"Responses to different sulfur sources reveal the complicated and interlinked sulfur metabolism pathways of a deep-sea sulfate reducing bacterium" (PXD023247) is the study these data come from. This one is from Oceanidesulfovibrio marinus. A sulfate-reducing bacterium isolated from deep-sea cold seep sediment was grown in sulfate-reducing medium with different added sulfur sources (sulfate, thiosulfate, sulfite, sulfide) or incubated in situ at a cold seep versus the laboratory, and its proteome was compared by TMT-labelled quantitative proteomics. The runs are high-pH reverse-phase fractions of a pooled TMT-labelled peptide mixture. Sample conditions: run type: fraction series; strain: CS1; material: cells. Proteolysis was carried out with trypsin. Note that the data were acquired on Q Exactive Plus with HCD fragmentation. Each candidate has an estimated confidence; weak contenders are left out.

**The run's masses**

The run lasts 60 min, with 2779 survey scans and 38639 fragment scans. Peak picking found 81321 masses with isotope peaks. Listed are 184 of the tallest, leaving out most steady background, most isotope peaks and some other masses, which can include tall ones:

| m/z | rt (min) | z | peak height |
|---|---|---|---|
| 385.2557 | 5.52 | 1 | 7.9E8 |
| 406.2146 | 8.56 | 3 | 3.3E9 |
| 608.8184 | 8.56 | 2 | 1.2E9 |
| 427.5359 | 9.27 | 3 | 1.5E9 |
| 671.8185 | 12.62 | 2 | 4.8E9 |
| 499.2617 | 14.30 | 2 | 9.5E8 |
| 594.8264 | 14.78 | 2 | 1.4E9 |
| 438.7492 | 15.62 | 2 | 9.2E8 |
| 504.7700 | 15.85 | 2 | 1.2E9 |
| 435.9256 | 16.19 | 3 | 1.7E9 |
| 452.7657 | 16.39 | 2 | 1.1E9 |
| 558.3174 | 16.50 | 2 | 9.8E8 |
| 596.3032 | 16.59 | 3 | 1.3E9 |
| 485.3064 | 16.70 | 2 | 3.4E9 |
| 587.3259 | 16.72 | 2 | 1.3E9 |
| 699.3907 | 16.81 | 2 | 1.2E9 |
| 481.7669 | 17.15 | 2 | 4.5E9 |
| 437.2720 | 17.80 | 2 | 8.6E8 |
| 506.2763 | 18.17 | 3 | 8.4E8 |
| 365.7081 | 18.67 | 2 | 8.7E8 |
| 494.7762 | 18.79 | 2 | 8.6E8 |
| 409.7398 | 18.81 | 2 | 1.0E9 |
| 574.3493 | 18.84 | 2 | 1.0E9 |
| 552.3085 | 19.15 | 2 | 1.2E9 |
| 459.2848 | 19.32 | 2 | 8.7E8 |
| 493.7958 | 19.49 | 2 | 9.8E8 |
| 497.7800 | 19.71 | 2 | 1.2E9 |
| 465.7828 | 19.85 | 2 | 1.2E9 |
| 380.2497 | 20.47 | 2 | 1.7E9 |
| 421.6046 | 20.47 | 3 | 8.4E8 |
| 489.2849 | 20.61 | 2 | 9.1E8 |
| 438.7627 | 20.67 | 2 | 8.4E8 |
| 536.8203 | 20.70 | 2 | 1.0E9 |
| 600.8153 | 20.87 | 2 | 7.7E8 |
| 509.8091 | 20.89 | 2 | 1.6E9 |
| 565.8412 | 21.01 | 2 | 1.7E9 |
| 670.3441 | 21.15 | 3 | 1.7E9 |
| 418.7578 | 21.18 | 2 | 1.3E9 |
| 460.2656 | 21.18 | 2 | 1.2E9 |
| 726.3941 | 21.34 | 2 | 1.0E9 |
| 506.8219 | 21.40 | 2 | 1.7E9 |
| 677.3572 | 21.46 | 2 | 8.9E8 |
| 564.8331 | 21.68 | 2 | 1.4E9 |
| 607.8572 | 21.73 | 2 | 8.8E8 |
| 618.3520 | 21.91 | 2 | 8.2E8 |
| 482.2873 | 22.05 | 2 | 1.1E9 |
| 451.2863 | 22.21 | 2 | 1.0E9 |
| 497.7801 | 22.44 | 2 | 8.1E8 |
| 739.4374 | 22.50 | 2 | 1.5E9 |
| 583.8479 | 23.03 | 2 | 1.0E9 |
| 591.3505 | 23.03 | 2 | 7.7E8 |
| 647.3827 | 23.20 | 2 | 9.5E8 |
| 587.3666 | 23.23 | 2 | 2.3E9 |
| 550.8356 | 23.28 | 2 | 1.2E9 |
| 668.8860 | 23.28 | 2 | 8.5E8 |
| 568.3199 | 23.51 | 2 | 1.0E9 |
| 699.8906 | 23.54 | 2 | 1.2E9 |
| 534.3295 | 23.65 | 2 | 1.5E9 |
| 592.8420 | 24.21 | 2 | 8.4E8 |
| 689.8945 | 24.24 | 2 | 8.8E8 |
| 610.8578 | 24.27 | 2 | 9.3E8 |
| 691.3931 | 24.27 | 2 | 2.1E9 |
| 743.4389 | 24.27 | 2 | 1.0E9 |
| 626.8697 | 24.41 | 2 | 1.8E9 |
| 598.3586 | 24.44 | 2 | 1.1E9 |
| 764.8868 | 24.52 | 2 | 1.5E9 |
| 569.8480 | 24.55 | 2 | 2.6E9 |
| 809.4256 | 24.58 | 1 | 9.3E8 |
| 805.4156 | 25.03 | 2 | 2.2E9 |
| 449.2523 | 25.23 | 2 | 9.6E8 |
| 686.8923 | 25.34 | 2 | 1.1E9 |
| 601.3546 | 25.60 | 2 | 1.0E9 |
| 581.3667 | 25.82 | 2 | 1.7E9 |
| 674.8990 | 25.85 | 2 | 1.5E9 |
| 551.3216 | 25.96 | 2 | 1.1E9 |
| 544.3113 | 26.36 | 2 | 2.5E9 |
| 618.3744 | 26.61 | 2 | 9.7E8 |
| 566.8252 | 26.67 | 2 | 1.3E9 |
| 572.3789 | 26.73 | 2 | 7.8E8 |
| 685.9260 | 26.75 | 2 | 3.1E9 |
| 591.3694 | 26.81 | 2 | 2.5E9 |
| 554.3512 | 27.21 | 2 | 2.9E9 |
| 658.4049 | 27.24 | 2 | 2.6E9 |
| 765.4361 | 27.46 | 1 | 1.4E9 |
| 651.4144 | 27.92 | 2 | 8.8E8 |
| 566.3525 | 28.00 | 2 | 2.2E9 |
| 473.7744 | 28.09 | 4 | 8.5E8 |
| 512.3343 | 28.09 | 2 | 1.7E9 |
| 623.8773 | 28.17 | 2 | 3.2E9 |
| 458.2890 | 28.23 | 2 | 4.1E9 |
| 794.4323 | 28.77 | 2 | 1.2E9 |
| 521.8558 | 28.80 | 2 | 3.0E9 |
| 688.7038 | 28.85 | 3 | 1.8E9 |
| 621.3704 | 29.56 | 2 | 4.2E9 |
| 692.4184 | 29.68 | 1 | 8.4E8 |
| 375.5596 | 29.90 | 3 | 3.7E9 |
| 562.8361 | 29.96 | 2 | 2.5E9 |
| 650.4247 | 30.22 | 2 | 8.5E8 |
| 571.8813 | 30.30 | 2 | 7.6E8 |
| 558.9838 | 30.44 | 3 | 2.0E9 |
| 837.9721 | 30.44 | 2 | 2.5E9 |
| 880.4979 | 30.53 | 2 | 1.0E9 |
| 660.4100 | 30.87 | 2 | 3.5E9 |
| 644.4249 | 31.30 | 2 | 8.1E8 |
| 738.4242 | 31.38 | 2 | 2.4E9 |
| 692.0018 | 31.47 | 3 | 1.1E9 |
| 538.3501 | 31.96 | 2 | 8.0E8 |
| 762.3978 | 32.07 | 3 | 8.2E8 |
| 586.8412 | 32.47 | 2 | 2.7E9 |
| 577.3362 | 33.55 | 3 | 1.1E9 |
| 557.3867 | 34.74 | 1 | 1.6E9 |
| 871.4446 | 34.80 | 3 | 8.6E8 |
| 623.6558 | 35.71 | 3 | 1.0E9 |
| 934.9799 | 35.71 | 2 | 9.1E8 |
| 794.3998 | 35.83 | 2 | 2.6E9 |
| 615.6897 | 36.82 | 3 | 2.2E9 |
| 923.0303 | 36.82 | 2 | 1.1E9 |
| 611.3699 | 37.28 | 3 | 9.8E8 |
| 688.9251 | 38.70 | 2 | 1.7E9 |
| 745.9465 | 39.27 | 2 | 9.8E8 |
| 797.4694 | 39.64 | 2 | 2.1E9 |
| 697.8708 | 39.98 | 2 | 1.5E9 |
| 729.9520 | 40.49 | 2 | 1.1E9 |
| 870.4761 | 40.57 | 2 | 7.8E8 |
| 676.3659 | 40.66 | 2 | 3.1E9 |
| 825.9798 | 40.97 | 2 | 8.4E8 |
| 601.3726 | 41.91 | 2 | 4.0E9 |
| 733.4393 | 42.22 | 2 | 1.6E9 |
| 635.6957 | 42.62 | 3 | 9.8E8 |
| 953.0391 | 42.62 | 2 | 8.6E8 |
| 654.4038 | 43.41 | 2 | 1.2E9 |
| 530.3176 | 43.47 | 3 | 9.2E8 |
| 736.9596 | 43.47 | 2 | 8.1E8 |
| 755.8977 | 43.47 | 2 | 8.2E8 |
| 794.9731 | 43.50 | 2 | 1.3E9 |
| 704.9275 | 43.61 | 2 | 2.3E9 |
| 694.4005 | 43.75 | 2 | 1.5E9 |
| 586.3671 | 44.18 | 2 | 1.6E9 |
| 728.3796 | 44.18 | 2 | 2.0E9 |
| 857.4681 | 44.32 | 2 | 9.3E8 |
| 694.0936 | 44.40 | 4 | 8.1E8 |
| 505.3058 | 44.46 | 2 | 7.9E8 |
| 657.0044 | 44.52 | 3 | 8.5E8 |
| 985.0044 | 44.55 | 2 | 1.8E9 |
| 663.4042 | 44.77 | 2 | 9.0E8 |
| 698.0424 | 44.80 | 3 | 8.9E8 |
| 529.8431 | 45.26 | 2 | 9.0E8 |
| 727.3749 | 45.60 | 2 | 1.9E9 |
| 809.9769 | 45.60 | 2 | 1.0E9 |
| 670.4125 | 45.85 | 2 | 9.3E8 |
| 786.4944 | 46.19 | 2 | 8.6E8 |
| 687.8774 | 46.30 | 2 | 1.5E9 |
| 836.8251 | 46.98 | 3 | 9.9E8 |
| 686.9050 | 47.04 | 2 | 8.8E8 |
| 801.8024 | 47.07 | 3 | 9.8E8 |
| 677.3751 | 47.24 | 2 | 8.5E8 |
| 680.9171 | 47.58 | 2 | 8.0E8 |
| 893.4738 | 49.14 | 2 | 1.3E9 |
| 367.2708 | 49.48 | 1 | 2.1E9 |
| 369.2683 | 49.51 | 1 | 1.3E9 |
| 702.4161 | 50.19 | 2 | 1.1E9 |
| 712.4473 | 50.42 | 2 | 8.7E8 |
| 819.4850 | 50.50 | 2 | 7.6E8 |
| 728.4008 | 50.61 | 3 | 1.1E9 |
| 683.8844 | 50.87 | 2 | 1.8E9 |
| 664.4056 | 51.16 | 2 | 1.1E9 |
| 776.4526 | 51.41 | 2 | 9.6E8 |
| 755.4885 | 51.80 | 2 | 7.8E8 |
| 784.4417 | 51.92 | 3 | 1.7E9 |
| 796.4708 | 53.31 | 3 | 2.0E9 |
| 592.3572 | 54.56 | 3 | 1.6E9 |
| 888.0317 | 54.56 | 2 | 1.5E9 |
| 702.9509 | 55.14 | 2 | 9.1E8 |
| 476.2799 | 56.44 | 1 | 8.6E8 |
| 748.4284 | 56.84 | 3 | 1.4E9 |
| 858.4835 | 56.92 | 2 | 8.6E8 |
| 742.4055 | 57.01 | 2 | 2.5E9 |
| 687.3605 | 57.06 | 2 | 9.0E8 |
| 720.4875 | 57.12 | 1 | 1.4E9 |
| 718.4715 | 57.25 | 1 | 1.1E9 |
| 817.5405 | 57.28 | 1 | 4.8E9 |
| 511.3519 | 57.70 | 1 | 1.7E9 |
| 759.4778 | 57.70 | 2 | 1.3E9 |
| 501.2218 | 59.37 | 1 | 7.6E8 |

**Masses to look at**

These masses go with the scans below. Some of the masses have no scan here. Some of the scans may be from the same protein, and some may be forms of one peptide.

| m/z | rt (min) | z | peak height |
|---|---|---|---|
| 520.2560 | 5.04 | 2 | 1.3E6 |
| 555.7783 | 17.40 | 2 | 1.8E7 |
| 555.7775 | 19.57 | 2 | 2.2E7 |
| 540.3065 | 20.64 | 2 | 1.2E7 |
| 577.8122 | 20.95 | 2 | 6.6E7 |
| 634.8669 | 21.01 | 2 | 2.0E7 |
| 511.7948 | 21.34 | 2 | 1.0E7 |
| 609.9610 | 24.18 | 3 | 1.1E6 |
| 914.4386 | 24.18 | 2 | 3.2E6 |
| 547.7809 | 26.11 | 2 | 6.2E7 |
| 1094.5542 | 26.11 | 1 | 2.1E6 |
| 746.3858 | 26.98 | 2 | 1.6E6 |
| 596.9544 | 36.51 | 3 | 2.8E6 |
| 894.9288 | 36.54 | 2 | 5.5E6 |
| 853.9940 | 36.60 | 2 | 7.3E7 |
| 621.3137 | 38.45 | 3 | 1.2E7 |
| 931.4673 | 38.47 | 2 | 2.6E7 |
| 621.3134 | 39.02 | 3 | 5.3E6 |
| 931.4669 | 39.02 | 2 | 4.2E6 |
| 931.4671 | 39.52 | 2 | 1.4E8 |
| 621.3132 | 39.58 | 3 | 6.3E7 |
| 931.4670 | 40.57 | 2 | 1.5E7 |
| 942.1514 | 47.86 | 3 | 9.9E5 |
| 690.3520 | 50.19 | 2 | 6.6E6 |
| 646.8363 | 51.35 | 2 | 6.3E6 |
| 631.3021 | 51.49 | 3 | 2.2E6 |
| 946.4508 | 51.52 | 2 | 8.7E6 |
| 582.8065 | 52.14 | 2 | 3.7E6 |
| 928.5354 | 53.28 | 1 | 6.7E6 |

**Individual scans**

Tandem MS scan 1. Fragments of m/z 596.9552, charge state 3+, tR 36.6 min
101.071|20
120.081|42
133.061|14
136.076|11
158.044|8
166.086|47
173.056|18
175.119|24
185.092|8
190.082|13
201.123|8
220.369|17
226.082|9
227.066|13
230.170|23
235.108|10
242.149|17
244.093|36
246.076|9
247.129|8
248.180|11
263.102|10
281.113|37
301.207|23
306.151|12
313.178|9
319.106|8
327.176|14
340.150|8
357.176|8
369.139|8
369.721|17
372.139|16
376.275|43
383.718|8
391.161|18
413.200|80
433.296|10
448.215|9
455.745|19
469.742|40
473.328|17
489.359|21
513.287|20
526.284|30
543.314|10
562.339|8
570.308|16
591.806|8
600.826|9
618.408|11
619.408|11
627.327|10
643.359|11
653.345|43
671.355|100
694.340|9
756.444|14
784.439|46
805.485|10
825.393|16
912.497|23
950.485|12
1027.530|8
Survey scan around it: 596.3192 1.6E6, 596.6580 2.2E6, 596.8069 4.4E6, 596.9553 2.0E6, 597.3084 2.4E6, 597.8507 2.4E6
Explained peaks: {"133.061": "y1 +N", "190.082": "y2 +G", "306.151": "b3(2+) +[TMT6plex]-EHD", "825.393": "b5 +VD", "413.200": "b5(2+)", "469.742": "b6(2+) +I", "526.284": "b7(2+) +L", "591.806": "b8(2+) +M", "173.056": "y2-NH3", "319.106": "y3-H2O", "230.170": "intact tag"}
Hits:
  [TMT6plex]-EHDVDILMVGGGM[Oxidation]GN, probability 90%
  [TMT6plex]-EHDVDILM[Oxidation]VGGGMGN, probability 5%
From: Adenylyl-sulfate reductase subunit alpha (DQK91_00230, A0A6P1ZPA3)

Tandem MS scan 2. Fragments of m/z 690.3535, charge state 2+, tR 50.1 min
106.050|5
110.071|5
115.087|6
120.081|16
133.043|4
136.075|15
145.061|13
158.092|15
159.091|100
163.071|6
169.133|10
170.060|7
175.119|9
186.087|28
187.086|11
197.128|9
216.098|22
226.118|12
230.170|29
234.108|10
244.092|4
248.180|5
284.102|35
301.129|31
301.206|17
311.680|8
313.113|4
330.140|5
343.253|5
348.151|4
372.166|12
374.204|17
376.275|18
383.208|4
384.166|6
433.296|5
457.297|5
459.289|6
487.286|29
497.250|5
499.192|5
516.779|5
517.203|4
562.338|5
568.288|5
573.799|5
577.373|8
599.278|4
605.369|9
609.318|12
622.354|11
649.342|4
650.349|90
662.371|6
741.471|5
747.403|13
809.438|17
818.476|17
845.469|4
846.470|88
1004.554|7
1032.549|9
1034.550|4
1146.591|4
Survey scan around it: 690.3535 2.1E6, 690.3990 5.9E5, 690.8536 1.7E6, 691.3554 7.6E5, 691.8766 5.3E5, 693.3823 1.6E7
Explained peaks: {"106.050": "y1 +S", "163.071": "y2 +G", "234.108": "y3 +A", "348.151": "y4 +N", "301.206": "b1 +[TMT6plex]-A", "487.286": "b2 +W", "650.349": "b3 +Y", "747.403": "b4 +P", "846.470": "b5 +V", "1032.549": "b6 +W", "1146.591": "b7 +N", "145.061": "y2-H2O", "216.098": "y3-H2O", "330.140": "y4-H2O", "517.203": "y5-NH3", "459.289": "a2", "622.354": "a3", "818.476": "a5", "1004.554": "a6", "158.092": "NA-CO internal", "169.133": "PV-CO internal", "186.087": "NA internal", "197.128": "PV internal", "301.129": "WN internal", "372.166": "WNA internal", "383.208": "PVW internal", "497.250": "PVWN internal", "568.288": "PVWNA internal", "136.075": "Y immonium", "159.091": "W immonium", "230.170": "intact tag"}
Hits:
  [TMT6plex]-AWYPVWNAGS, probability 99%
From: Adenylyl-sulfate reductase subunit alpha (DQK91_00230, A0A6P1ZPA3)

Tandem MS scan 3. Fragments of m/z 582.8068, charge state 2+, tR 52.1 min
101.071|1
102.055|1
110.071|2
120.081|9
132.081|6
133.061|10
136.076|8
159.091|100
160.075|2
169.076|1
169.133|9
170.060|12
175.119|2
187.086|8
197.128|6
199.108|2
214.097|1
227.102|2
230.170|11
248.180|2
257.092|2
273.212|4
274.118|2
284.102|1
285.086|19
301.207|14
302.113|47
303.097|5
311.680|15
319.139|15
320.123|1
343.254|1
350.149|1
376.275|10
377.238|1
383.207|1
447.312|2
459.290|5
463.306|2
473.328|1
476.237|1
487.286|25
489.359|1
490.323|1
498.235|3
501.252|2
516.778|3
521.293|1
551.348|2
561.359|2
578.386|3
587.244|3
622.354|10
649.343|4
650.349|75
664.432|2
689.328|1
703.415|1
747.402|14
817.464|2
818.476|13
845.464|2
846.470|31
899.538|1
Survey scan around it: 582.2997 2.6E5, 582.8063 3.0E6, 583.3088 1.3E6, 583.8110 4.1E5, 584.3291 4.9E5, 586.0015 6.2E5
Compared with scan 2, this peptide measures about 215.09 Da lighter. The peaks in common include that scan's b1, b2, b3, b4 and b5. Shifted by that mass: that scan's y4 to 133.061 (y1 here).
Explained peaks: {"133.061": "y1 +N", "319.139": "y2 +W", "301.207": "b1 +[TMT6plex]-A", "487.286": "b2 +W", "650.349": "b3 +Y", "747.402": "b4 +P", "846.470": "b5 +V", "302.113": "y2-NH3", "498.235": "y4-NH3", "273.212": "a1", "459.290": "a2", "622.354": "a3", "818.476": "a5", "169.133": "PV-CO internal", "197.128": "PV internal", "350.149": "WY internal", "383.207": "PVW internal", "136.076": "Y immonium", "159.091": "W immonium", "230.170": "intact tag"}
Hits:
  [TMT6plex]-AWYPVWN, probability 98%
From: Adenylyl-sulfate reductase subunit alpha (DQK91_00230, A0A6P1ZPA3)

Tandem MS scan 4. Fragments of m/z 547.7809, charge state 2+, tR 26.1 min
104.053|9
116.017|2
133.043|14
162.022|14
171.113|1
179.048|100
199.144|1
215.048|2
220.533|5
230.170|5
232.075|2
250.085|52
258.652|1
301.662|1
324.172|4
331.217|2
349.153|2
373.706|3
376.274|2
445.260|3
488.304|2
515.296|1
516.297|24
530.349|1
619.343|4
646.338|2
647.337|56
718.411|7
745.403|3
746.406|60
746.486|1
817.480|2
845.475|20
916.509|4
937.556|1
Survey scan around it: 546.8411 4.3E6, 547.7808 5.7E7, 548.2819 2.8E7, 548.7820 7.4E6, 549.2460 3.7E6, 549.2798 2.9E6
Explained peaks: {"179.048": "y1 +C[Carbamidomethyl]", "250.085": "y2 +A", "349.153": "y3 +V", "331.217": "b1 +[TMT6plex]-T", "445.260": "b2 +N", "516.297": "b3 +A", "647.337": "b4 +M", "746.406": "b5 +V", "845.475": "b6 +V", "916.509": "b7 +A", "232.075": "y2-H2O", "488.304": "a3", "619.343": "a4", "718.411": "a5", "817.480": "a6", "171.113": "VA internal", "199.144": "VV internal", "104.053": "M immonium", "133.043": "C(cam) immonium", "230.170": "intact tag"}
Hits:
  [TMT6plex]-TNAMVVAC[Carbamidomethyl], probability 99%
From: Adenylyl-sulfate reductase subunit alpha (DQK91_00230, A0A6P1ZPA3)

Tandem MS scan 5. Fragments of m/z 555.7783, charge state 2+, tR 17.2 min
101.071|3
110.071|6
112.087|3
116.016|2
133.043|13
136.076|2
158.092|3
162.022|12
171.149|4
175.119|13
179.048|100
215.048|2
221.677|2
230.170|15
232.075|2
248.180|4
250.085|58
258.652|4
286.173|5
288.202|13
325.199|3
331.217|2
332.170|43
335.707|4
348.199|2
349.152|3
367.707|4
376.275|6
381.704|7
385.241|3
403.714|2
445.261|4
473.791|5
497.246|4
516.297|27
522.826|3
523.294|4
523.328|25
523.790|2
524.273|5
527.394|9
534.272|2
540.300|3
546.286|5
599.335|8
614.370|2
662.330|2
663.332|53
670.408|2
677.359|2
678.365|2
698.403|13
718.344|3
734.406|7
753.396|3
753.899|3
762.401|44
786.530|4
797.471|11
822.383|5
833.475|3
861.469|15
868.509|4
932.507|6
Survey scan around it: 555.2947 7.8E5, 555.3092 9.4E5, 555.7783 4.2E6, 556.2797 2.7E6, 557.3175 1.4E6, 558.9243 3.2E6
Compared with scan 4, the neutral mass is about 15.99 Da heavier. Recurring here: that scan's b1, b2, b3, y1, y2 and y3. Shifted by that mass: that scan's b4 to 663.332, b5 to 762.401, b6 to 861.469, b7 to 932.507.
Explained peaks: {"179.048": "y1 +C[Carbamidomethyl]", "250.085": "y2 +A", "349.152": "y3 +V", "331.217": "b1 +[TMT6plex]-T", "445.261": "b2 +N", "516.297": "b3 +A", "663.332": "b4 +M[Oxidation]", "762.401": "b5 +V", "861.469": "b6 +V", "932.507": "b7 +A", "232.075": "y2-H2O", "599.335": "b4-CH4SO", "698.403": "b5-CH4SO", "797.471": "b6-CH4SO", "868.509": "b7-CH4SO", "734.406": "a5", "833.475": "a6", "133.043": "C(cam) immonium", "230.170": "intact tag"}
Hits:
  [TMT6plex]-TNAM[Oxidation]VVAC[Carbamidomethyl], probability 99%
From: Adenylyl-sulfate reductase subunit alpha (DQK91_00230, A0A6P1ZPA3)

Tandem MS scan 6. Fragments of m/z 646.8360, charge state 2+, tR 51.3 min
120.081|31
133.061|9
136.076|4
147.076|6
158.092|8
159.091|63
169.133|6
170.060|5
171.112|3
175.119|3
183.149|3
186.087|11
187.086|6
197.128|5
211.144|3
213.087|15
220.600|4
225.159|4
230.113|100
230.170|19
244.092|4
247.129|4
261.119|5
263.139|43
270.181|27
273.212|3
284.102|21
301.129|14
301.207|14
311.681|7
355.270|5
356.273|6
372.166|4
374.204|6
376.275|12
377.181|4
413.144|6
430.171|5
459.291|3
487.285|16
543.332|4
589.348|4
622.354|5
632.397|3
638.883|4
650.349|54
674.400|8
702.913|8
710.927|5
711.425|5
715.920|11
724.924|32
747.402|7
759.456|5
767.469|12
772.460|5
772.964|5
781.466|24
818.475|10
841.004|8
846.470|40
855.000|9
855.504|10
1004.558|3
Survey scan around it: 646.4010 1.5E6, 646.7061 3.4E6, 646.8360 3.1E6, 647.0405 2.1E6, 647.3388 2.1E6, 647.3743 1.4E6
Against scan 2, the neutral mass is about 87.04 Da lighter. The peaks in common include scan 2's b1, b2, b3, b4 and b5. Shifted by that mass: scan 2's y3 to 147.076 (y2 here), y4 to 261.119 (y3 here).
Explained peaks: {"147.076": "y2 +AG", "261.119": "y3 +N", "301.207": "b1 +[TMT6plex]-A", "487.285": "b2 +W", "650.349": "b3 +Y", "747.402": "b4 +P", "846.470": "b5 +V", "244.092": "y3-NH3", "430.171": "y4-NH3", "273.212": "a1", "459.291": "a2", "622.354": "a3", "818.475": "a5", "372.166": "WNA internal", "136.076": "Y immonium", "159.091": "W immonium", "230.170": "intact tag"}
Hits:
  [TMT6plex]-AWYPVWNAG, probability 99%
From: Adenylyl-sulfate reductase subunit alpha (DQK91_00230, A0A6P1ZPA3)

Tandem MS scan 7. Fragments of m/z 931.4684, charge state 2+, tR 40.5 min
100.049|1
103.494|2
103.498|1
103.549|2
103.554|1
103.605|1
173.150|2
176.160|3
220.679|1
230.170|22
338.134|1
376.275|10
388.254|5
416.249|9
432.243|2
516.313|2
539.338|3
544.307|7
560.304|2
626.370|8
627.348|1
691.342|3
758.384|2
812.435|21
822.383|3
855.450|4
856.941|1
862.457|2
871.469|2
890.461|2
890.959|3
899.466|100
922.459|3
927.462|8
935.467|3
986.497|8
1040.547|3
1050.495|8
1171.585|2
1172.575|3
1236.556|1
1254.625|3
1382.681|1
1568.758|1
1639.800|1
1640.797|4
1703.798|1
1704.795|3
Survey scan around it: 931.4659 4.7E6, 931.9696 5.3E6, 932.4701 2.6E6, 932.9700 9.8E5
Explained peaks: {"376.275": "y1 +K[TMT6plex]", "539.338": "y2 +Y", "626.370": "y3 +S", "812.435": "y5 +GE", "927.462": "y6 +N[Deamidated]", "1040.547": "y7 +I", "1171.585": "y8 +M", "416.249": "b1 +[TMT6plex]-W", "544.307": "b2 +Q", "691.342": "b3 +M[Oxidation]", "822.383": "b4 +M", "935.467": "b5 +I", "1050.495": "b6 +N[Deamidated]", "1236.556": "b8 +GE", "1254.625": "y9-CH4SO", "1382.681": "y10-CH4SO", "627.348": "b3-CH4SO", "758.384": "b4-CH4SO", "871.469": "b5-CH4SO", "986.497": "b6-CH4SO", "388.254": "a1", "516.313": "a2", "899.466": "p-CH4SO(2+)", "922.459": "p-H2O(2+)", "230.170": "intact tag"}
Hits:
  [TMT6plex]-WQM[Oxidation]MIN[Deamidated]GESYK[TMT6plex], probability 95%
From: Adenylyl-sulfate reductase subunit alpha (DQK91_00230, A0A6P1ZPA3)

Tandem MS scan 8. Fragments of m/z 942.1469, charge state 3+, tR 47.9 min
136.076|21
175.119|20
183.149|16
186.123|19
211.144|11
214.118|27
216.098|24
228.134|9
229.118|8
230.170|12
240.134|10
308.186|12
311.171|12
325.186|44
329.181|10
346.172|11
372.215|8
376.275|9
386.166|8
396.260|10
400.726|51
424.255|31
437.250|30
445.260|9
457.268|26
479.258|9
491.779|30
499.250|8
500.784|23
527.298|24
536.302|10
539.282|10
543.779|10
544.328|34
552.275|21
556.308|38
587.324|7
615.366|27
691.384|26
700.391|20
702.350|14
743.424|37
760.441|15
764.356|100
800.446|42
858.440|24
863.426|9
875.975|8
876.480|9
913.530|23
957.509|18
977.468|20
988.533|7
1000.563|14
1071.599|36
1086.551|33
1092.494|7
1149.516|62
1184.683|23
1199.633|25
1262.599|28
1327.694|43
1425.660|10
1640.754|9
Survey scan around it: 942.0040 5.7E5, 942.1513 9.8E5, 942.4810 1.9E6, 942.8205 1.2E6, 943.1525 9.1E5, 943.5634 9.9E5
Explained peaks: {"175.119": "y1 +R", "437.250": "y3 +YV", "552.275": "y4 +D", "764.356": "y6 +PD", "863.426": "y7 +V", "977.468": "y8 +N", "1092.494": "y9 +D", "1149.516": "y10 +G", "1262.599": "y11 +I", "1425.660": "y12 +Y", "1640.754": "y14 +NT", "445.260": "b3 +[TMT6plex]-SGA", "544.328": "b4 +V", "615.366": "b5 +A", "743.424": "b6 +Q", "800.446": "b7 +G", "913.530": "b8 +L", "1000.563": "b9 +S", "1071.599": "b10 +A", "1184.683": "b11 +I", "186.123": "NV-CO internal", "214.118": "NV internal", "216.098": "NT internal", "228.134": "IN internal", "311.171": "NVP internal", "329.181": "INT internal", "386.166": "GDNV internal", "136.076": "Y immonium", "230.170": "intact tag"}
Hits:
  [TMT6plex]-SGAVAQGLSAINTYIGDNVPDDYVR, probability 99%
From: Adenylyl-sulfate reductase subunit alpha (DQK91_00230, A0A6P1ZPA3)

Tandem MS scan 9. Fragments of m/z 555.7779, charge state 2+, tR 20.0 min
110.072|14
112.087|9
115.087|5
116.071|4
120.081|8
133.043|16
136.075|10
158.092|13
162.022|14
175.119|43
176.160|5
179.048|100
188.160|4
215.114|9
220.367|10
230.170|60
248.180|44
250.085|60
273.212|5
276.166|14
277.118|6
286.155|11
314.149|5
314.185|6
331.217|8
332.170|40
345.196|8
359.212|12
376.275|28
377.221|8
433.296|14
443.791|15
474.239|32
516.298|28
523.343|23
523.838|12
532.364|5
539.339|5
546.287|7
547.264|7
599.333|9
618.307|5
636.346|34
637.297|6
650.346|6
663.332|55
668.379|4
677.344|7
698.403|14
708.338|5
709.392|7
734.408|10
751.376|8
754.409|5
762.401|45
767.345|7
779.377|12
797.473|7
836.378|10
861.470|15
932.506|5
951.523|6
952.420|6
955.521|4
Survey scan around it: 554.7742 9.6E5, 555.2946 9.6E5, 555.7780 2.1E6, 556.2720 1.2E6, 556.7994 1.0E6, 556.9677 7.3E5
The same precursor as scan 5, but 3 min later. Recurring here: scan 5's b1, b3, b4, b5, b6, b7, y1 and y2.
Explained peaks: {"179.048": "y1 +C[Carbamidomethyl]", "250.085": "y2 +A", "331.217": "b1 +[TMT6plex]-T", "516.298": "b3 +NA", "663.332": "b4 +M[Oxidation]", "762.401": "b5 +V", "861.470": "b6 +V", "932.506": "b7 +A", "599.333": "b4-CH4SO", "698.403": "b5-CH4SO", "797.473": "b6-CH4SO", "734.408": "a5", "547.264": "p-NH3(2+)", "133.043": "C(cam) immonium", "230.170": "intact tag"}
Hits:
  [TMT6plex]-TNAM[Oxidation]VVAC[Carbamidomethyl], probability 99%
From: Adenylyl-sulfate reductase subunit alpha (DQK91_00230, A0A6P1ZPA3)

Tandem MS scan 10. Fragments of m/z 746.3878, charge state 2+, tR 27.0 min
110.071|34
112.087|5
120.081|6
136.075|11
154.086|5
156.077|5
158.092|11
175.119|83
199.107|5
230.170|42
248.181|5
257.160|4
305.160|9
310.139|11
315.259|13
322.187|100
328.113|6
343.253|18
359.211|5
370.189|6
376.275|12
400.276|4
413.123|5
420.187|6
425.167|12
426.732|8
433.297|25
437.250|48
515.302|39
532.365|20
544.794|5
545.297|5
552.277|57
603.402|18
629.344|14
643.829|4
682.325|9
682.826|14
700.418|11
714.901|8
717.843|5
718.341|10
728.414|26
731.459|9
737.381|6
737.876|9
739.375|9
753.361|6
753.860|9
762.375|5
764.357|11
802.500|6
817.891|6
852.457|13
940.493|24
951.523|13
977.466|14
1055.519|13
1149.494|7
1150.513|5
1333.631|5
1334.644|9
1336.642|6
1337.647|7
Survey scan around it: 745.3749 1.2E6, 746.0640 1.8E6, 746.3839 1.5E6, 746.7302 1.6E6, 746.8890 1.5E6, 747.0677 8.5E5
Relative to scan 8, this peptide measures about 1332.66 Da lighter. Recurring here: scan 8's y1, y3, y4, y6 and y8.
Explained peaks: {"175.119": "y1 +R", "437.250": "y3 +YV", "552.277": "y4 +D", "764.357": "y6 +PD", "977.466": "y8 +NV", "343.253": "b1 +[TMT6plex]-I", "400.276": "b2 +G", "515.302": "b3 +D", "629.344": "b4 +N", "728.414": "b5 +V", "940.493": "b7 +PD", "1055.519": "b8 +D", "158.092": "y1-NH3", "257.160": "y2-NH3", "315.259": "a1", "700.418": "a5", "737.381": "p-H2O(2+)", "737.876": "p-NH3(2+)", "328.113": "PDD internal", "112.087": "R-NH3 immonium", "136.075": "Y immonium", "230.170": "intact tag"}
Hits:
  [TMT6plex]-IGDNVPDDYVR, probability 99%
From: Adenylyl-sulfate reductase subunit alpha (DQK91_00230, A0A6P1ZPA3)

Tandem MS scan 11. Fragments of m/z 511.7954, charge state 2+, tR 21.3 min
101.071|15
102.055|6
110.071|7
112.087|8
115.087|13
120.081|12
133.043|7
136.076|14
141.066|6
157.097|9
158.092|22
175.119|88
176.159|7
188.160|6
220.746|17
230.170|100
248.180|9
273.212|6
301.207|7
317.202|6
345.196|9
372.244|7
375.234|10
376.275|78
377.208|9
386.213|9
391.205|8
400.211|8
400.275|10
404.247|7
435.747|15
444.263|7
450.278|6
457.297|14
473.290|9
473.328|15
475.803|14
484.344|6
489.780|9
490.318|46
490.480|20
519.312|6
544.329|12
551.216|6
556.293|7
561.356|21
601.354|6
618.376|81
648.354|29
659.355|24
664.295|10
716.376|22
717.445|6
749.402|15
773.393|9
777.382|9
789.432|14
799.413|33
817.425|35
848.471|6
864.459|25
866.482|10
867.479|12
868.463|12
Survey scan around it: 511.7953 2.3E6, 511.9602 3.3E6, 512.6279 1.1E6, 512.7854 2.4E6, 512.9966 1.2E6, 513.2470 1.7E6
Explained peaks: {"175.119": "y1 +R", "375.234": "y3 +TV", "301.207": "b1 +[TMT6plex]-A", "372.244": "b2 +A", "519.312": "b3 +F", "648.354": "b4 +E", "749.402": "b5 +T", "848.471": "b6 +V", "158.092": "y1-NH3", "273.212": "a1", "102.055": "E immonium", "112.087": "R-NH3 immonium", "120.081": "F immonium", "230.170": "intact tag"}
Hits:
  [TMT6plex]-AAFETVR, probability 98%
From: Adenylyl-sulfate reductase subunit alpha (DQK91_00230, A0A6P1ZPA3)

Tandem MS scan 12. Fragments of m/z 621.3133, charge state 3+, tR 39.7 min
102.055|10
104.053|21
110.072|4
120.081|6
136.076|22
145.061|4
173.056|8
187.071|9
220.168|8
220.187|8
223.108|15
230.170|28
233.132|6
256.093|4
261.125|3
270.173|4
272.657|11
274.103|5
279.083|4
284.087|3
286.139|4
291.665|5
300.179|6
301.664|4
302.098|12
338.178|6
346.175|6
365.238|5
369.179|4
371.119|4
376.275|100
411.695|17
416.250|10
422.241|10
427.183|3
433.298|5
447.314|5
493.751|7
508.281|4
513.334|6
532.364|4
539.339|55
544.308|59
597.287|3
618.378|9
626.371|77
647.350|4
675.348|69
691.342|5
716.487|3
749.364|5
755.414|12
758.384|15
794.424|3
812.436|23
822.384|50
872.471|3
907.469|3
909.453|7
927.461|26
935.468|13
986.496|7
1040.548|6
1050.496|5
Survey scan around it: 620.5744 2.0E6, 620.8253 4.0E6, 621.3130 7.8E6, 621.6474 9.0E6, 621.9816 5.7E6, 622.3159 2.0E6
The same neutral mass as scan 7, at another charge. A modification may sit on another residue here, which would move the fragments between the two sites. Recurring here: scan 7's b5, b6, y1, y2, y3, y5, y6 and y7.
Explained peaks: {"376.275": "y1 +K[TMT6plex]", "539.339": "y2 +Y", "270.173": "y2(2+)", "626.371": "y3 +S", "755.414": "y4 +E", "812.436": "y5 +G", "927.461": "y6 +N[Deamidated]", "1040.548": "y7 +I", "416.250": "b1 +[TMT6plex]-W", "544.308": "b2 +Q", "675.348": "b3 +M", "822.384": "b4 +M[Oxidation]", "935.468": "b5 +I", "1050.496": "b6 +N[Deamidated]", "794.424": "y5-H2O", "909.453": "y6-H2O", "758.384": "b4-CH4SO", "986.496": "b6-CH4SO", "647.350": "a3", "907.469": "a5", "145.061": "N[Deamidated]G-CO internal", "173.056": "N[Deamidated]G internal", "187.071": "GE internal", "233.132": "M[Oxidation]I-CO internal", "256.093": "GES-H2O internal", "261.125": "M[Oxidation]I internal", "274.103": "GES internal", "279.083": "MM[Oxidation] internal", "284.087": "N[Deamidated]GE-H2O internal", "286.139": "IN[Deamidated]G internal", "302.098": "N[Deamidated]GE internal", "102.055": "E immonium", "104.053": "M immonium", "136.076": "Y immonium", "230.170": "intact tag"}
Hits:
  [TMT6plex]-WQMM[Oxidation]IN[Deamidated]GESYK[TMT6plex], probability 70%
  [TMT6plex]-WQM[Oxidation]MIN[Deamidated]GESYK[TMT6plex], probability 25%
From: Adenylyl-sulfate reductase subunit alpha (DQK91_00230, A0A6P1ZPA3)

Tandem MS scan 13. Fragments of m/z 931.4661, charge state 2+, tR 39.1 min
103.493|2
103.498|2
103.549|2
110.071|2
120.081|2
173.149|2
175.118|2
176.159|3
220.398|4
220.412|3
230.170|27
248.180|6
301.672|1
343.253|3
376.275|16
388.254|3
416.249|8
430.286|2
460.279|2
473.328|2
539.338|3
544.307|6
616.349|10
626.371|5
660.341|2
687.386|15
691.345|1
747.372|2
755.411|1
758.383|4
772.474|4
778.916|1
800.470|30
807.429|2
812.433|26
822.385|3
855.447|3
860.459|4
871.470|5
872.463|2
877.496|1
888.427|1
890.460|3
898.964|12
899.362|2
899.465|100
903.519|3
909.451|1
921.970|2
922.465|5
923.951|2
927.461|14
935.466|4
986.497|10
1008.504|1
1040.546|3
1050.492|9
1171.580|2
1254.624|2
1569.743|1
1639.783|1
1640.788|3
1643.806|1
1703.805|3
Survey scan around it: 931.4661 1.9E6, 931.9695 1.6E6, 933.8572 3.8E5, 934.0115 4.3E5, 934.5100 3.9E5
The same precursor as scan 7. The peaks in common include that scan's b6, y1, y2, y3, y5, y6, y7 and y8.
Explained peaks: {"376.275": "y1 +K[TMT6plex]", "539.338": "y2 +Y", "626.371": "y3 +S", "755.411": "y4 +E", "812.433": "y5 +G", "927.461": "y6 +N[Deamidated]", "1040.546": "y7 +I", "1171.580": "y8 +M", "416.249": "b1 +[TMT6plex]-W", "544.307": "b2 +Q", "691.345": "b3 +M[Oxidation]", "822.385": "b4 +M", "935.466": "b5 +I", "1050.492": "b6 +N[Deamidated]", "909.451": "y6-H2O", "1254.624": "y9-CH4SO", "758.383": "b4-CH4SO", "871.470": "b5-CH4SO", "986.497": "b6-CH4SO", "388.254": "a1", "899.465": "p-CH4SO(2+)", "922.465": "p-H2O(2+)", "230.170": "intact tag"}
Hits:
  [TMT6plex]-WQM[Oxidation]MIN[Deamidated]GESYK[TMT6plex], probability 99%
From: Adenylyl-sulfate reductase subunit alpha (DQK91_00230, A0A6P1ZPA3)

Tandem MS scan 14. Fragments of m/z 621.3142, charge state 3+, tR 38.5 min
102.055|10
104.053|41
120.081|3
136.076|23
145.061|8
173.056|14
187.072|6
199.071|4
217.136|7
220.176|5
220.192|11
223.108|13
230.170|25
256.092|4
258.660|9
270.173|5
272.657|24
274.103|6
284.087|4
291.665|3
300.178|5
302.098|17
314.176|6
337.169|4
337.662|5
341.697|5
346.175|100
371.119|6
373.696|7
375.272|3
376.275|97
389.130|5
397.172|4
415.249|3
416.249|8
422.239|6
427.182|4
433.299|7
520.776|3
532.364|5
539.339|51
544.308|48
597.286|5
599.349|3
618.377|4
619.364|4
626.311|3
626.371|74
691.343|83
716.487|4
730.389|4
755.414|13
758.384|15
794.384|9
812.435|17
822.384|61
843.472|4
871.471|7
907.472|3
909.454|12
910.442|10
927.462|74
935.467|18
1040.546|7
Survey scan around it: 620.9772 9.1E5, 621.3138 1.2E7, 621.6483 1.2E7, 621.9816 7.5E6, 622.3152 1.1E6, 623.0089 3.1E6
Same neutral mass as scan 7, in a different charge state, but 2 min earlier. Recurring here: that scan's b4, b5, y1, y2, y3, y5, y6 and y7.
Explained peaks: {"376.275": "y1 +K[TMT6plex]", "539.339": "y2 +Y", "270.173": "y2(2+)", "626.371": "y3 +S", "755.414": "y4 +E", "812.435": "y5 +G", "927.462": "y6 +N[Deamidated]", "1040.546": "y7 +I", "520.776": "y7(2+)", "416.249": "b1 +[TMT6plex]-W", "544.308": "b2 +Q", "691.343": "b3 +M[Oxidation]", "822.384": "b4 +M", "935.467": "b5 +I", "909.454": "y6-H2O", "910.442": "y6-NH3", "758.384": "b4-CH4SO", "871.471": "b5-CH4SO", "794.384": "a4", "907.472": "a5", "145.061": "N[Deamidated]G-CO internal", "173.056": "N[Deamidated]G internal", "187.072": "GE internal", "256.092": "GES-H2O internal", "274.103": "GES internal", "284.087": "N[Deamidated]GE-H2O internal", "302.098": "N[Deamidated]GE internal", "389.130": "N[Deamidated]GES internal", "102.055": "E immonium", "104.053": "M immonium", "136.076": "Y immonium", "230.170": "intact tag"}
Hits:
  [TMT6plex]-WQM[Oxidation]MIN[Deamidated]GESYK[TMT6plex], probability 99%
From: Adenylyl-sulfate reductase subunit alpha (DQK91_00230, A0A6P1ZPA3)

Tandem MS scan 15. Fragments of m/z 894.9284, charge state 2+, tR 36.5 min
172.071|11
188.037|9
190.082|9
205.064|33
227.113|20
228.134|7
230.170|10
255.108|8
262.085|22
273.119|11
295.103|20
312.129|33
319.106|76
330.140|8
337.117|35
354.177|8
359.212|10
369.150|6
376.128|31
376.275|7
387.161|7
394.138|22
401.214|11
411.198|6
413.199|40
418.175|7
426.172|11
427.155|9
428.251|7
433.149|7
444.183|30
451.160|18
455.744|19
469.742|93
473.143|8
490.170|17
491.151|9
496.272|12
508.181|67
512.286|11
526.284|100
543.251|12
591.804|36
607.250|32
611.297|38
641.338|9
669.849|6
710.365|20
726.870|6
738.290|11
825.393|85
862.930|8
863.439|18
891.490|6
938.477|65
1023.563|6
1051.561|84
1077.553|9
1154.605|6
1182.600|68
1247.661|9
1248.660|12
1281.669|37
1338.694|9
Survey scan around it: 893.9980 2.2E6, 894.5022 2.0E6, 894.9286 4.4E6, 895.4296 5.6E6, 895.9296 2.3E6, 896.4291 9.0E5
Same neutral mass as scan 1, at another charge and at about the same time. The peaks in common include that scan's b5, b7(2+), b8(2+) and y2.
Explained peaks: {"190.082": "y2 +GN", "337.117": "y3 +M[Oxidation]", "394.138": "y4 +G", "451.160": "y5 +G", "508.181": "y6 +G", "607.250": "y7 +V", "738.290": "y8 +M", "359.212": "b1 +[TMT6plex]-E", "496.272": "b2 +H", "611.297": "b3 +D", "710.365": "b4 +V", "825.393": "b5 +D", "938.477": "b6 +I", "1051.561": "b7 +L", "526.284": "b7(2+)", "1182.600": "b8 +M", "591.804": "b8(2+)", "1281.669": "b9 +V", "641.338": "b9(2+)", "1338.694": "b10 +G", "669.849": "b10(2+)", "726.870": "b12(2+) +GG", "172.071": "y2-H2O", "273.119": "y3-CH4SO", "319.106": "y3-H2O", "330.140": "y4-CH4SO", "376.128": "y4-H2O", "387.161": "y5-CH4SO", "444.183": "y6-CH4SO", "491.151": "y6-NH3", "543.251": "y7-CH4SO", "1023.563": "a7", "1154.605": "a8", "862.930": "p-CH4SO(2+)", "205.064": "GM[Oxidation] internal", "262.085": "GGM[Oxidation] internal", "230.170": "intact tag"}
Hits:
  [TMT6plex]-EHDVDILMVGGGM[Oxidation]GN, probability 99%
From: Adenylyl-sulfate reductase subunit alpha (DQK91_00230, A0A6P1ZPA3)

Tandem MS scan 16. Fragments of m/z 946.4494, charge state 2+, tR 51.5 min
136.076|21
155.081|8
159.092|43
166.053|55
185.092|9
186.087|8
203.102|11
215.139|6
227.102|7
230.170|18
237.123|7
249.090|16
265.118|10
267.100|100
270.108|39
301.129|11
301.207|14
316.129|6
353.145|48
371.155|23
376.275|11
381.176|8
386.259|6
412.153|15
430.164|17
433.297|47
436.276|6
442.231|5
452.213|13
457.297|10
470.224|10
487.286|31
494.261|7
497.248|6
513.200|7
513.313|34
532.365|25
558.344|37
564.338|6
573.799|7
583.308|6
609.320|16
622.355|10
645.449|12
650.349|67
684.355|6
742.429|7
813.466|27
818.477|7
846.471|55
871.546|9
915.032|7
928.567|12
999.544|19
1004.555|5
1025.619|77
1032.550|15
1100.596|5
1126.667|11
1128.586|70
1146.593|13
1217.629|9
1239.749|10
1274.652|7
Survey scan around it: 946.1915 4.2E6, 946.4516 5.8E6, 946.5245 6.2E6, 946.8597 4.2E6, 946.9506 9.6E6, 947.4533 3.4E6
Against scan 2, this peptide measures about 512.19 Da heavier. Shared peaks include scan 2's b1, b2, b3, b5, b6 and b7.
Explained peaks: {"166.053": "y1 +M[Oxidation]", "267.100": "y2 +T", "430.164": "y3 +Y", "301.207": "b1 +[TMT6plex]-A", "487.286": "b2 +W", "650.349": "b3 +Y", "846.471": "b5 +PV", "1032.550": "b6 +W", "1146.593": "b7 +N", "1217.629": "b8 +A", "1274.652": "b9 +G", "203.102": "y2-CH4SO", "249.090": "y2-H2O", "412.153": "y3-H2O", "513.200": "y4-H2O", "1128.586": "b7-H2O", "622.355": "a3", "818.477": "a5", "1004.555": "a6", "186.087": "NA internal", "237.123": "TY-CO internal", "265.118": "TY internal", "301.129": "WN internal", "497.248": "PVWN internal", "136.076": "Y immonium", "159.092": "W immonium", "230.170": "intact tag"}
Hits:
  [TMT6plex]-AWYPVWNAGSTYTM[Oxidation], probability 99%
From: Adenylyl-sulfate reductase subunit alpha (DQK91_00230, A0A6P1ZPA3)

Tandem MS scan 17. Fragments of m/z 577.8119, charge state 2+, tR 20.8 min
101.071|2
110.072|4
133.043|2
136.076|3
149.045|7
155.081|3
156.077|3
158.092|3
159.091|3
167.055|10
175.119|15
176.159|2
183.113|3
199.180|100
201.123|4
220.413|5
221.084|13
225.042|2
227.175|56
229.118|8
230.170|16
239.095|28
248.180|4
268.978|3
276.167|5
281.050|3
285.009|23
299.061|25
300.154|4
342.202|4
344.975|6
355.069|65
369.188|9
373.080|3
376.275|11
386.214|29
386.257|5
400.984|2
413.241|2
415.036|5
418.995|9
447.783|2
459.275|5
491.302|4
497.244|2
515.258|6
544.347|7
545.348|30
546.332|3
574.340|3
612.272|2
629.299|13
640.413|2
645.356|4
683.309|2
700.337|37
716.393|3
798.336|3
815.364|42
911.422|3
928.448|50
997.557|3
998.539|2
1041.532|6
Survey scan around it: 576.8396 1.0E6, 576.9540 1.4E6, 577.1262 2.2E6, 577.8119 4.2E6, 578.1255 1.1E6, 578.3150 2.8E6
Explained peaks: {"175.119": "y1 +R", "386.214": "y3 +PN", "515.258": "y4 +E", "629.299": "y5 +N", "700.337": "y6 +A", "815.364": "y7 +D", "928.448": "y8 +L", "1041.532": "y9 +L", "227.175": "b2 +LL", "158.092": "y1-NH3", "369.188": "y3-NH3", "497.244": "y4-H2O", "612.272": "y5-NH3", "683.309": "y6-NH3", "798.336": "y7-NH3", "911.422": "y8-NH3", "199.180": "a2", "201.123": "LD-CO internal", "229.118": "LD internal", "300.154": "LDA internal", "342.202": "LLD internal", "413.241": "LLDA internal"}
Hits:
  LLLDANEPNR, probability 99%
From: Adenylyl-sulfate reductase subunit alpha (DQK91_00230, A0A6P1ZPA3)

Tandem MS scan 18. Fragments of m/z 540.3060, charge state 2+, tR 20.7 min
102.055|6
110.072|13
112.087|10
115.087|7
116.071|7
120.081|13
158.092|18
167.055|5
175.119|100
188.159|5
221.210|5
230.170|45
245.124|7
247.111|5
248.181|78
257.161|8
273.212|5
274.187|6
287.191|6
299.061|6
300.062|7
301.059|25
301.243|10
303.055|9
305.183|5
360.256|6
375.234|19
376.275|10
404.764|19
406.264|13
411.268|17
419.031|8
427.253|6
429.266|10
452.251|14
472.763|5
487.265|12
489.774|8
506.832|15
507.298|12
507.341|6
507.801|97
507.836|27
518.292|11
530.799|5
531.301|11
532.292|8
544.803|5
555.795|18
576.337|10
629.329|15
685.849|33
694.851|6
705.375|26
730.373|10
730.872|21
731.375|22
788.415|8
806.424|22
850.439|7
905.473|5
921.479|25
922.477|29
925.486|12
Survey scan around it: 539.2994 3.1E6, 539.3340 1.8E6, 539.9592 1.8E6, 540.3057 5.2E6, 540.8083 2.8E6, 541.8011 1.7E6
Relative to scan 11, the neutral mass is about 57.02 Da heavier. Shared peaks include that scan's y1 and y3. Moved by the same mass: that scan's b2 to 429.266 (b3 here), b3 to 576.337 (b4 here), b4 to 705.375 (b5 here), b5 to 806.424 (b6 here).
Explained peaks: {"175.119": "y1 +R", "274.187": "y2 +V", "375.234": "y3 +T", "287.191": "b1 +[TMT6plex]-G", "429.266": "b3 +AA", "576.337": "b4 +F", "705.375": "b5 +E", "806.424": "b6 +T", "158.092": "y1-NH3", "257.161": "y2-NH3", "788.415": "b6-H2O", "531.301": "p-H2O(2+)", "102.055": "E immonium", "112.087": "R-NH3 immonium", "120.081": "F immonium", "230.170": "intact tag"}
Hits:
  [TMT6plex]-GAAFETVR, probability 99%
From: Adenylyl-sulfate reductase subunit alpha (DQK91_00230, A0A6P1ZPA3)

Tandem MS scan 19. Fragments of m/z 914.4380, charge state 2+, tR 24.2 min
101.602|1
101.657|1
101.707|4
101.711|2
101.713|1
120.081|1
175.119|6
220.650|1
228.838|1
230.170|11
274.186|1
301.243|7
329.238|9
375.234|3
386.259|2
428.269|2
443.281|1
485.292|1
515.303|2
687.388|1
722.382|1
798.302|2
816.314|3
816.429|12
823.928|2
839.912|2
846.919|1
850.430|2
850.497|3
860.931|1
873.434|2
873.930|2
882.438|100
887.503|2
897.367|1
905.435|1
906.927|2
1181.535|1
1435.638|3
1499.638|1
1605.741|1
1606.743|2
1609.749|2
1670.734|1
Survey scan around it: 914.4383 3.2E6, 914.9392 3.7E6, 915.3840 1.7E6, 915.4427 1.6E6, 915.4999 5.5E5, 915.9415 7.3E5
Against scan 18, this peptide measures about 748.26 Da heavier. The peaks in common include that scan's y1, y2 and y3.
Explained peaks: {"175.119": "y1 +R", "274.186": "y2 +V", "375.234": "y3 +T", "722.382": "y6 +AFE", "1181.535": "y11", "1499.638": "y15", "329.238": "b1 +[TMT6plex]-V", "386.259": "b2 +G", "443.281": "b3 +G", "1435.638": "b13-H2O", "301.243": "a1", "882.438": "p-CH4SO(2+)", "905.435": "p-H2O(2+)", "120.081": "F immonium", "230.170": "intact tag"}
Hits:
  [TMT6plex]-VGGGM[Oxidation]GNC[Carbamidomethyl]GAAFETVR, probability 99%
From: Adenylyl-sulfate reductase subunit alpha (DQK91_00230, A0A6P1ZPA3)

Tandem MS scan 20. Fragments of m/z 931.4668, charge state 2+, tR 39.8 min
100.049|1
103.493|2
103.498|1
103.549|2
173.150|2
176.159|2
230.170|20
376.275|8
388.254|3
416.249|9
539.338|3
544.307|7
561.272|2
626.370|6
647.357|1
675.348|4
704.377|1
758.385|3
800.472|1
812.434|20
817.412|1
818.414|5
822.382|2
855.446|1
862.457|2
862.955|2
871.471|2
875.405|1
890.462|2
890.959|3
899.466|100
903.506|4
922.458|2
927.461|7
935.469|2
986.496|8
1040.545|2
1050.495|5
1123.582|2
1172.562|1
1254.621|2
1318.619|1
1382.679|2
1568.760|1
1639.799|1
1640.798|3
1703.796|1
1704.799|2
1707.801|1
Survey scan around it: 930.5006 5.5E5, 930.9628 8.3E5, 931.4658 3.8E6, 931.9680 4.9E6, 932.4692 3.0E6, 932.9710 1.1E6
Same precursor as scan 13. A modification may sit on another residue here, which would move the fragments between the two sites. The peaks in common include that scan's b5, b6, y1, y2, y3, y5, y6 and y7.
Explained peaks: {"376.275": "y1 +K[TMT6plex]", "539.338": "y2 +Y", "626.370": "y3 +S", "812.434": "y5 +GE", "927.461": "y6 +N[Deamidated]", "1040.545": "y7 +I", "1318.619": "y9 +MM[Oxidation]", "416.249": "b1 +[TMT6plex]-W", "544.307": "b2 +Q", "675.348": "b3 +M", "822.382": "b4 +M[Oxidation]", "935.469": "b5 +I", "1050.495": "b6 +N[Deamidated]", "1123.582": "y8-CH4SO", "1254.621": "y9-CH4SO", "1382.679": "y10-CH4SO", "758.385": "b4-CH4SO", "871.471": "b5-CH4SO", "986.496": "b6-CH4SO", "1172.562": "b8-CH4SO", "388.254": "a1", "647.357": "a3", "899.466": "p-CH4SO(2+)", "922.458": "p-H2O(2+)", "230.170": "intact tag"}
Hits:
  [TMT6plex]-WQMM[Oxidation]IN[Deamidated]GESYK[TMT6plex], probability 98%
From: Adenylyl-sulfate reductase subunit alpha (DQK91_00230, A0A6P1ZPA3)

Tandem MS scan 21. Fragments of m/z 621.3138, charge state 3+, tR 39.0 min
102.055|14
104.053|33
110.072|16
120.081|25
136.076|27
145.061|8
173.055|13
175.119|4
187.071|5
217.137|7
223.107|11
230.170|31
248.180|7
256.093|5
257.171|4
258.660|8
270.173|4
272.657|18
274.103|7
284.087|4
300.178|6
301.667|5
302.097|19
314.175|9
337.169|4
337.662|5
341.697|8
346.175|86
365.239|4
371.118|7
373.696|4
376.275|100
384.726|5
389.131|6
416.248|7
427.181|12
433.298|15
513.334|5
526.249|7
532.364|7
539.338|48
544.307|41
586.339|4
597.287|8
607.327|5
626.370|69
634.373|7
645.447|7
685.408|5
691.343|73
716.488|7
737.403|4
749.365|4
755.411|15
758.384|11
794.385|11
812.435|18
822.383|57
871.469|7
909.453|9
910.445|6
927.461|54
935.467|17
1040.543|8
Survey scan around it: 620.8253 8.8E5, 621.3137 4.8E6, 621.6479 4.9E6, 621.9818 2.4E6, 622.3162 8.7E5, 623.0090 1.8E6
The same neutral mass as scan 20, at another charge. A modification may sit on another residue here, which would move the fragments between the two sites. Recurring here: scan 20's b4, b5, y1, y2, y3, y5, y6 and y7.
Explained peaks: {"376.275": "y1 +K[TMT6plex]", "539.338": "y2 +Y", "270.173": "y2(2+)", "626.370": "y3 +S", "755.411": "y4 +E", "812.435": "y5 +G", "927.461": "y6 +N[Deamidated]", "1040.543": "y7 +I", "416.248": "b1 +[TMT6plex]-W", "544.307": "b2 +Q", "691.343": "b3 +M[Oxidation]", "822.383": "b4 +M", "935.467": "b5 +I", "737.403": "y4-H2O", "909.453": "y6-H2O", "758.384": "b4-CH4SO", "871.469": "b5-CH4SO", "794.385": "a4", "145.061": "N[Deamidated]G-CO internal", "173.055": "N[Deamidated]G internal", "187.071": "GE internal", "256.093": "GES-H2O internal", "274.103": "GES internal", "284.087": "N[Deamidated]GE-H2O internal", "302.097": "N[Deamidated]GE internal", "389.131": "N[Deamidated]GES internal", "102.055": "E immonium", "104.053": "M immonium", "136.076": "Y immonium", "230.170": "intact tag"}
Hits:
  [TMT6plex]-WQM[Oxidation]MIN[Deamidated]GESYK[TMT6plex], probability 99%
From: Adenylyl-sulfate reductase subunit alpha (DQK91_00230, A0A6P1ZPA3)

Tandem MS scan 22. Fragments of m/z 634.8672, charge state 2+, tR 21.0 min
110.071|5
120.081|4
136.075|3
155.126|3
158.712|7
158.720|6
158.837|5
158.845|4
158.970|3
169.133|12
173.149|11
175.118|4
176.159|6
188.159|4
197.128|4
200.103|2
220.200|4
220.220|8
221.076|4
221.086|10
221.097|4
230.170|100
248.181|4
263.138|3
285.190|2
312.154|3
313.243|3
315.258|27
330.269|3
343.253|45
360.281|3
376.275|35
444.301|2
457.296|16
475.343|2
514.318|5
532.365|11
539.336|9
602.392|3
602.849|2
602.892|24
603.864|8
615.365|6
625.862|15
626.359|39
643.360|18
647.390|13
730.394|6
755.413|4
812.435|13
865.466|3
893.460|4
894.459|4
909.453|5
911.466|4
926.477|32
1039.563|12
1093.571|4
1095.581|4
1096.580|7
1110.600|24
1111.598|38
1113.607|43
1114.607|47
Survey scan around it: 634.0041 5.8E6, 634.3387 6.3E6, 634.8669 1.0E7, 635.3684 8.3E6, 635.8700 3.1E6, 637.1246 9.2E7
Against scan 13, the neutral mass is about 593.20 Da lighter. The peaks in common include that scan's y1, y2, y4 and y5. Moved by the same mass: scan 13's b6 to 457.296 (b2 here).
Explained peaks: {"376.275": "y1 +K[TMT6plex]", "539.336": "y2 +Y", "755.413": "y4 +ES", "812.435": "y5 +G", "926.477": "y6 +N", "343.253": "b1 +[TMT6plex]-I", "457.296": "b2 +N", "514.318": "b3 +G", "643.360": "b4 +E", "730.394": "b5 +S", "893.460": "b6 +Y", "909.453": "y6-NH3", "315.258": "a1", "615.365": "a4", "625.862": "p-H2O(2+)", "136.075": "Y immonium", "230.170": "intact tag"}
Hits:
  [TMT6plex]-INGESYK[TMT6plex], probability 99%
From: Adenylyl-sulfate reductase subunit alpha (DQK91_00230, A0A6P1ZPA3)

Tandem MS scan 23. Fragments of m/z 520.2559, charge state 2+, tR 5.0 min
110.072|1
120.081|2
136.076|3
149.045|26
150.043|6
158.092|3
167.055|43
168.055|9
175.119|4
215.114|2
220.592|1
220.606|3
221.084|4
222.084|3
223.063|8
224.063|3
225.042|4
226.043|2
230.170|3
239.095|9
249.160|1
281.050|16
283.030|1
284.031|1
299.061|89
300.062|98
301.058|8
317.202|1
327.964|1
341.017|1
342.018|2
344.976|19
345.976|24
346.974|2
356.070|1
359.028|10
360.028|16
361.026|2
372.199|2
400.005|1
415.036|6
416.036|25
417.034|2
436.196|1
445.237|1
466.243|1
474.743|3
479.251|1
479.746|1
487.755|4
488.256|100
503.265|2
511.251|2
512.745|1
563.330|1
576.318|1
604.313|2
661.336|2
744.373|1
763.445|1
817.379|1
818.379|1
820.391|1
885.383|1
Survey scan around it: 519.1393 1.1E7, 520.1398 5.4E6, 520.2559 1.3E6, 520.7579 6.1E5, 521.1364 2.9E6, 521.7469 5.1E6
Explained peaks: {"175.119": "y1 +R", "436.196": "y4 +GM[Oxidation]G", "317.202": "b1 +[TMT6plex]-S", "604.313": "b4 +TGE", "661.336": "b5 +G", "158.092": "y1-NH3", "215.114": "y2-NH3", "372.199": "y4-CH4SO", "744.373": "b6-CH4SO", "576.318": "a4", "488.256": "p-CH4SO(2+)", "511.251": "p-H2O(2+)", "230.170": "intact tag"}
Hits:
  [TMT6plex]-STGEGM[Oxidation]GR, probability 90%
From: Adenylyl-sulfate reductase subunit alpha (DQK91_00230, A0A6P1ZPA3)

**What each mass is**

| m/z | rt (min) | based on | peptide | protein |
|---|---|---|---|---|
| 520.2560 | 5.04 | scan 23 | [TMT6plex]-STGEGM[Oxidation]GR | Adenylyl-sulfate reductase subunit alpha (A0A6P1ZPA3) |
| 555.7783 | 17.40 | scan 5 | [TMT6plex]-TNAM[Oxidation]VVAC[Carbamidomethyl] | Adenylyl-sulfate reductase subunit alpha (A0A6P1ZPA3) |
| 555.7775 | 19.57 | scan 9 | [TMT6plex]-TNAM[Oxidation]VVAC[Carbamidomethyl] | Adenylyl-sulfate reductase subunit alpha (A0A6P1ZPA3) |
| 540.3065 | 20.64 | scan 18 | [TMT6plex]-GAAFETVR | Adenylyl-sulfate reductase subunit alpha (A0A6P1ZPA3) |
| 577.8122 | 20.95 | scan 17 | LLLDANEPNR | Adenylyl-sulfate reductase subunit alpha (A0A6P1ZPA3) |
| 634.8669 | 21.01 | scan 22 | [TMT6plex]-INGESYK[TMT6plex] | Adenylyl-sulfate reductase subunit alpha (A0A6P1ZPA3) |
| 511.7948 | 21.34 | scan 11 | [TMT6plex]-AAFETVR | Adenylyl-sulfate reductase subunit alpha (A0A6P1ZPA3) |
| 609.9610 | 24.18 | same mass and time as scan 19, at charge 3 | [TMT6plex]-VGGGM[Oxidation]GNC[Carbamidomethyl]GAAFETVR | Adenylyl-sulfate reductase subunit alpha (A0A6P1ZPA3) |
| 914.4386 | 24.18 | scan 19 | [TMT6plex]-VGGGM[Oxidation]GNC[Carbamidomethyl]GAAFETVR | Adenylyl-sulfate reductase subunit alpha (A0A6P1ZPA3) |
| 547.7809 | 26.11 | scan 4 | [TMT6plex]-TNAMVVAC[Carbamidomethyl] | Adenylyl-sulfate reductase subunit alpha (A0A6P1ZPA3) |
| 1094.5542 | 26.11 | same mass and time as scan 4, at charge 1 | [TMT6plex]-TNAMVVAC[Carbamidomethyl] | Adenylyl-sulfate reductase subunit alpha (A0A6P1ZPA3) |
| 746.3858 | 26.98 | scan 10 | [TMT6plex]-IGDNVPDDYVR | Adenylyl-sulfate reductase subunit alpha (A0A6P1ZPA3) |
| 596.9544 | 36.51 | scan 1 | [TMT6plex]-EHDVDILMVGGGM[Oxidation]GN (site uncertain) | Adenylyl-sulfate reductase subunit alpha (A0A6P1ZPA3) |
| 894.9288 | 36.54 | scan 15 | [TMT6plex]-EHDVDILMVGGGM[Oxidation]GN | Adenylyl-sulfate reductase subunit alpha (A0A6P1ZPA3) |
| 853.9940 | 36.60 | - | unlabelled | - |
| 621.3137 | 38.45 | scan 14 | [TMT6plex]-WQM[Oxidation]MIN[Deamidated]GESYK[TMT6plex] | Adenylyl-sulfate reductase subunit alpha (A0A6P1ZPA3) |
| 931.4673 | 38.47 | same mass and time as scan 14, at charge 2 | [TMT6plex]-WQM[Oxidation]MIN[Deamidated]GESYK[TMT6plex] | Adenylyl-sulfate reductase subunit alpha (A0A6P1ZPA3) |
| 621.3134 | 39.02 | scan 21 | [TMT6plex]-WQM[Oxidation]MIN[Deamidated]GESYK[TMT6plex] | Adenylyl-sulfate reductase subunit alpha (A0A6P1ZPA3) |
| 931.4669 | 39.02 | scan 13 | [TMT6plex]-WQM[Oxidation]MIN[Deamidated]GESYK[TMT6plex] | Adenylyl-sulfate reductase subunit alpha (A0A6P1ZPA3) |
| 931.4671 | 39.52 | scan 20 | [TMT6plex]-WQMM[Oxidation]IN[Deamidated]GESYK[TMT6plex] | Adenylyl-sulfate reductase subunit alpha (A0A6P1ZPA3) |
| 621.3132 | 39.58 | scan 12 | [TMT6plex]-WQMM[Oxidation]IN[Deamidated]GESYK[TMT6plex] (site uncertain) | Adenylyl-sulfate reductase subunit alpha (A0A6P1ZPA3) |
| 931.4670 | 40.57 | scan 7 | [TMT6plex]-WQM[Oxidation]MIN[Deamidated]GESYK[TMT6plex] | Adenylyl-sulfate reductase subunit alpha (A0A6P1ZPA3) |
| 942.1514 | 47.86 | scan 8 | [TMT6plex]-SGAVAQGLSAINTYIGDNVPDDYVR | Adenylyl-sulfate reductase subunit alpha (A0A6P1ZPA3) |
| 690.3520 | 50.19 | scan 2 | [TMT6plex]-AWYPVWNAGS | Adenylyl-sulfate reductase subunit alpha (A0A6P1ZPA3) |
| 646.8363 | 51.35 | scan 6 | [TMT6plex]-AWYPVWNAG | Adenylyl-sulfate reductase subunit alpha (A0A6P1ZPA3) |
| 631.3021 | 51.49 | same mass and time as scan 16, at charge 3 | [TMT6plex]-AWYPVWNAGSTYTM[Oxidation] | Adenylyl-sulfate reductase subunit alpha (A0A6P1ZPA3) |
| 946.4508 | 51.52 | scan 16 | [TMT6plex]-AWYPVWNAGSTYTM[Oxidation] | Adenylyl-sulfate reductase subunit alpha (A0A6P1ZPA3) |
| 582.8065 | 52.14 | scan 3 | [TMT6plex]-AWYPVWN | Adenylyl-sulfate reductase subunit alpha (A0A6P1ZPA3) |
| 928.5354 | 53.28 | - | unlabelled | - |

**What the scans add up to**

- Scans 1, 2, 3, 4, 5, 6, 7, 8, 9, 10, 11, 12, 13, 14, 15, 16, 17, 18, 19, 20, 21, 22 and 23: 15 peptides of Adenylyl-sulfate reductase subunit alpha (DQK91_00230, A0A6P1ZPA3). These scans cover residues 22-45, 67-91, 161-171, 196-205, 224-231 and 242-263 of its 664 residues.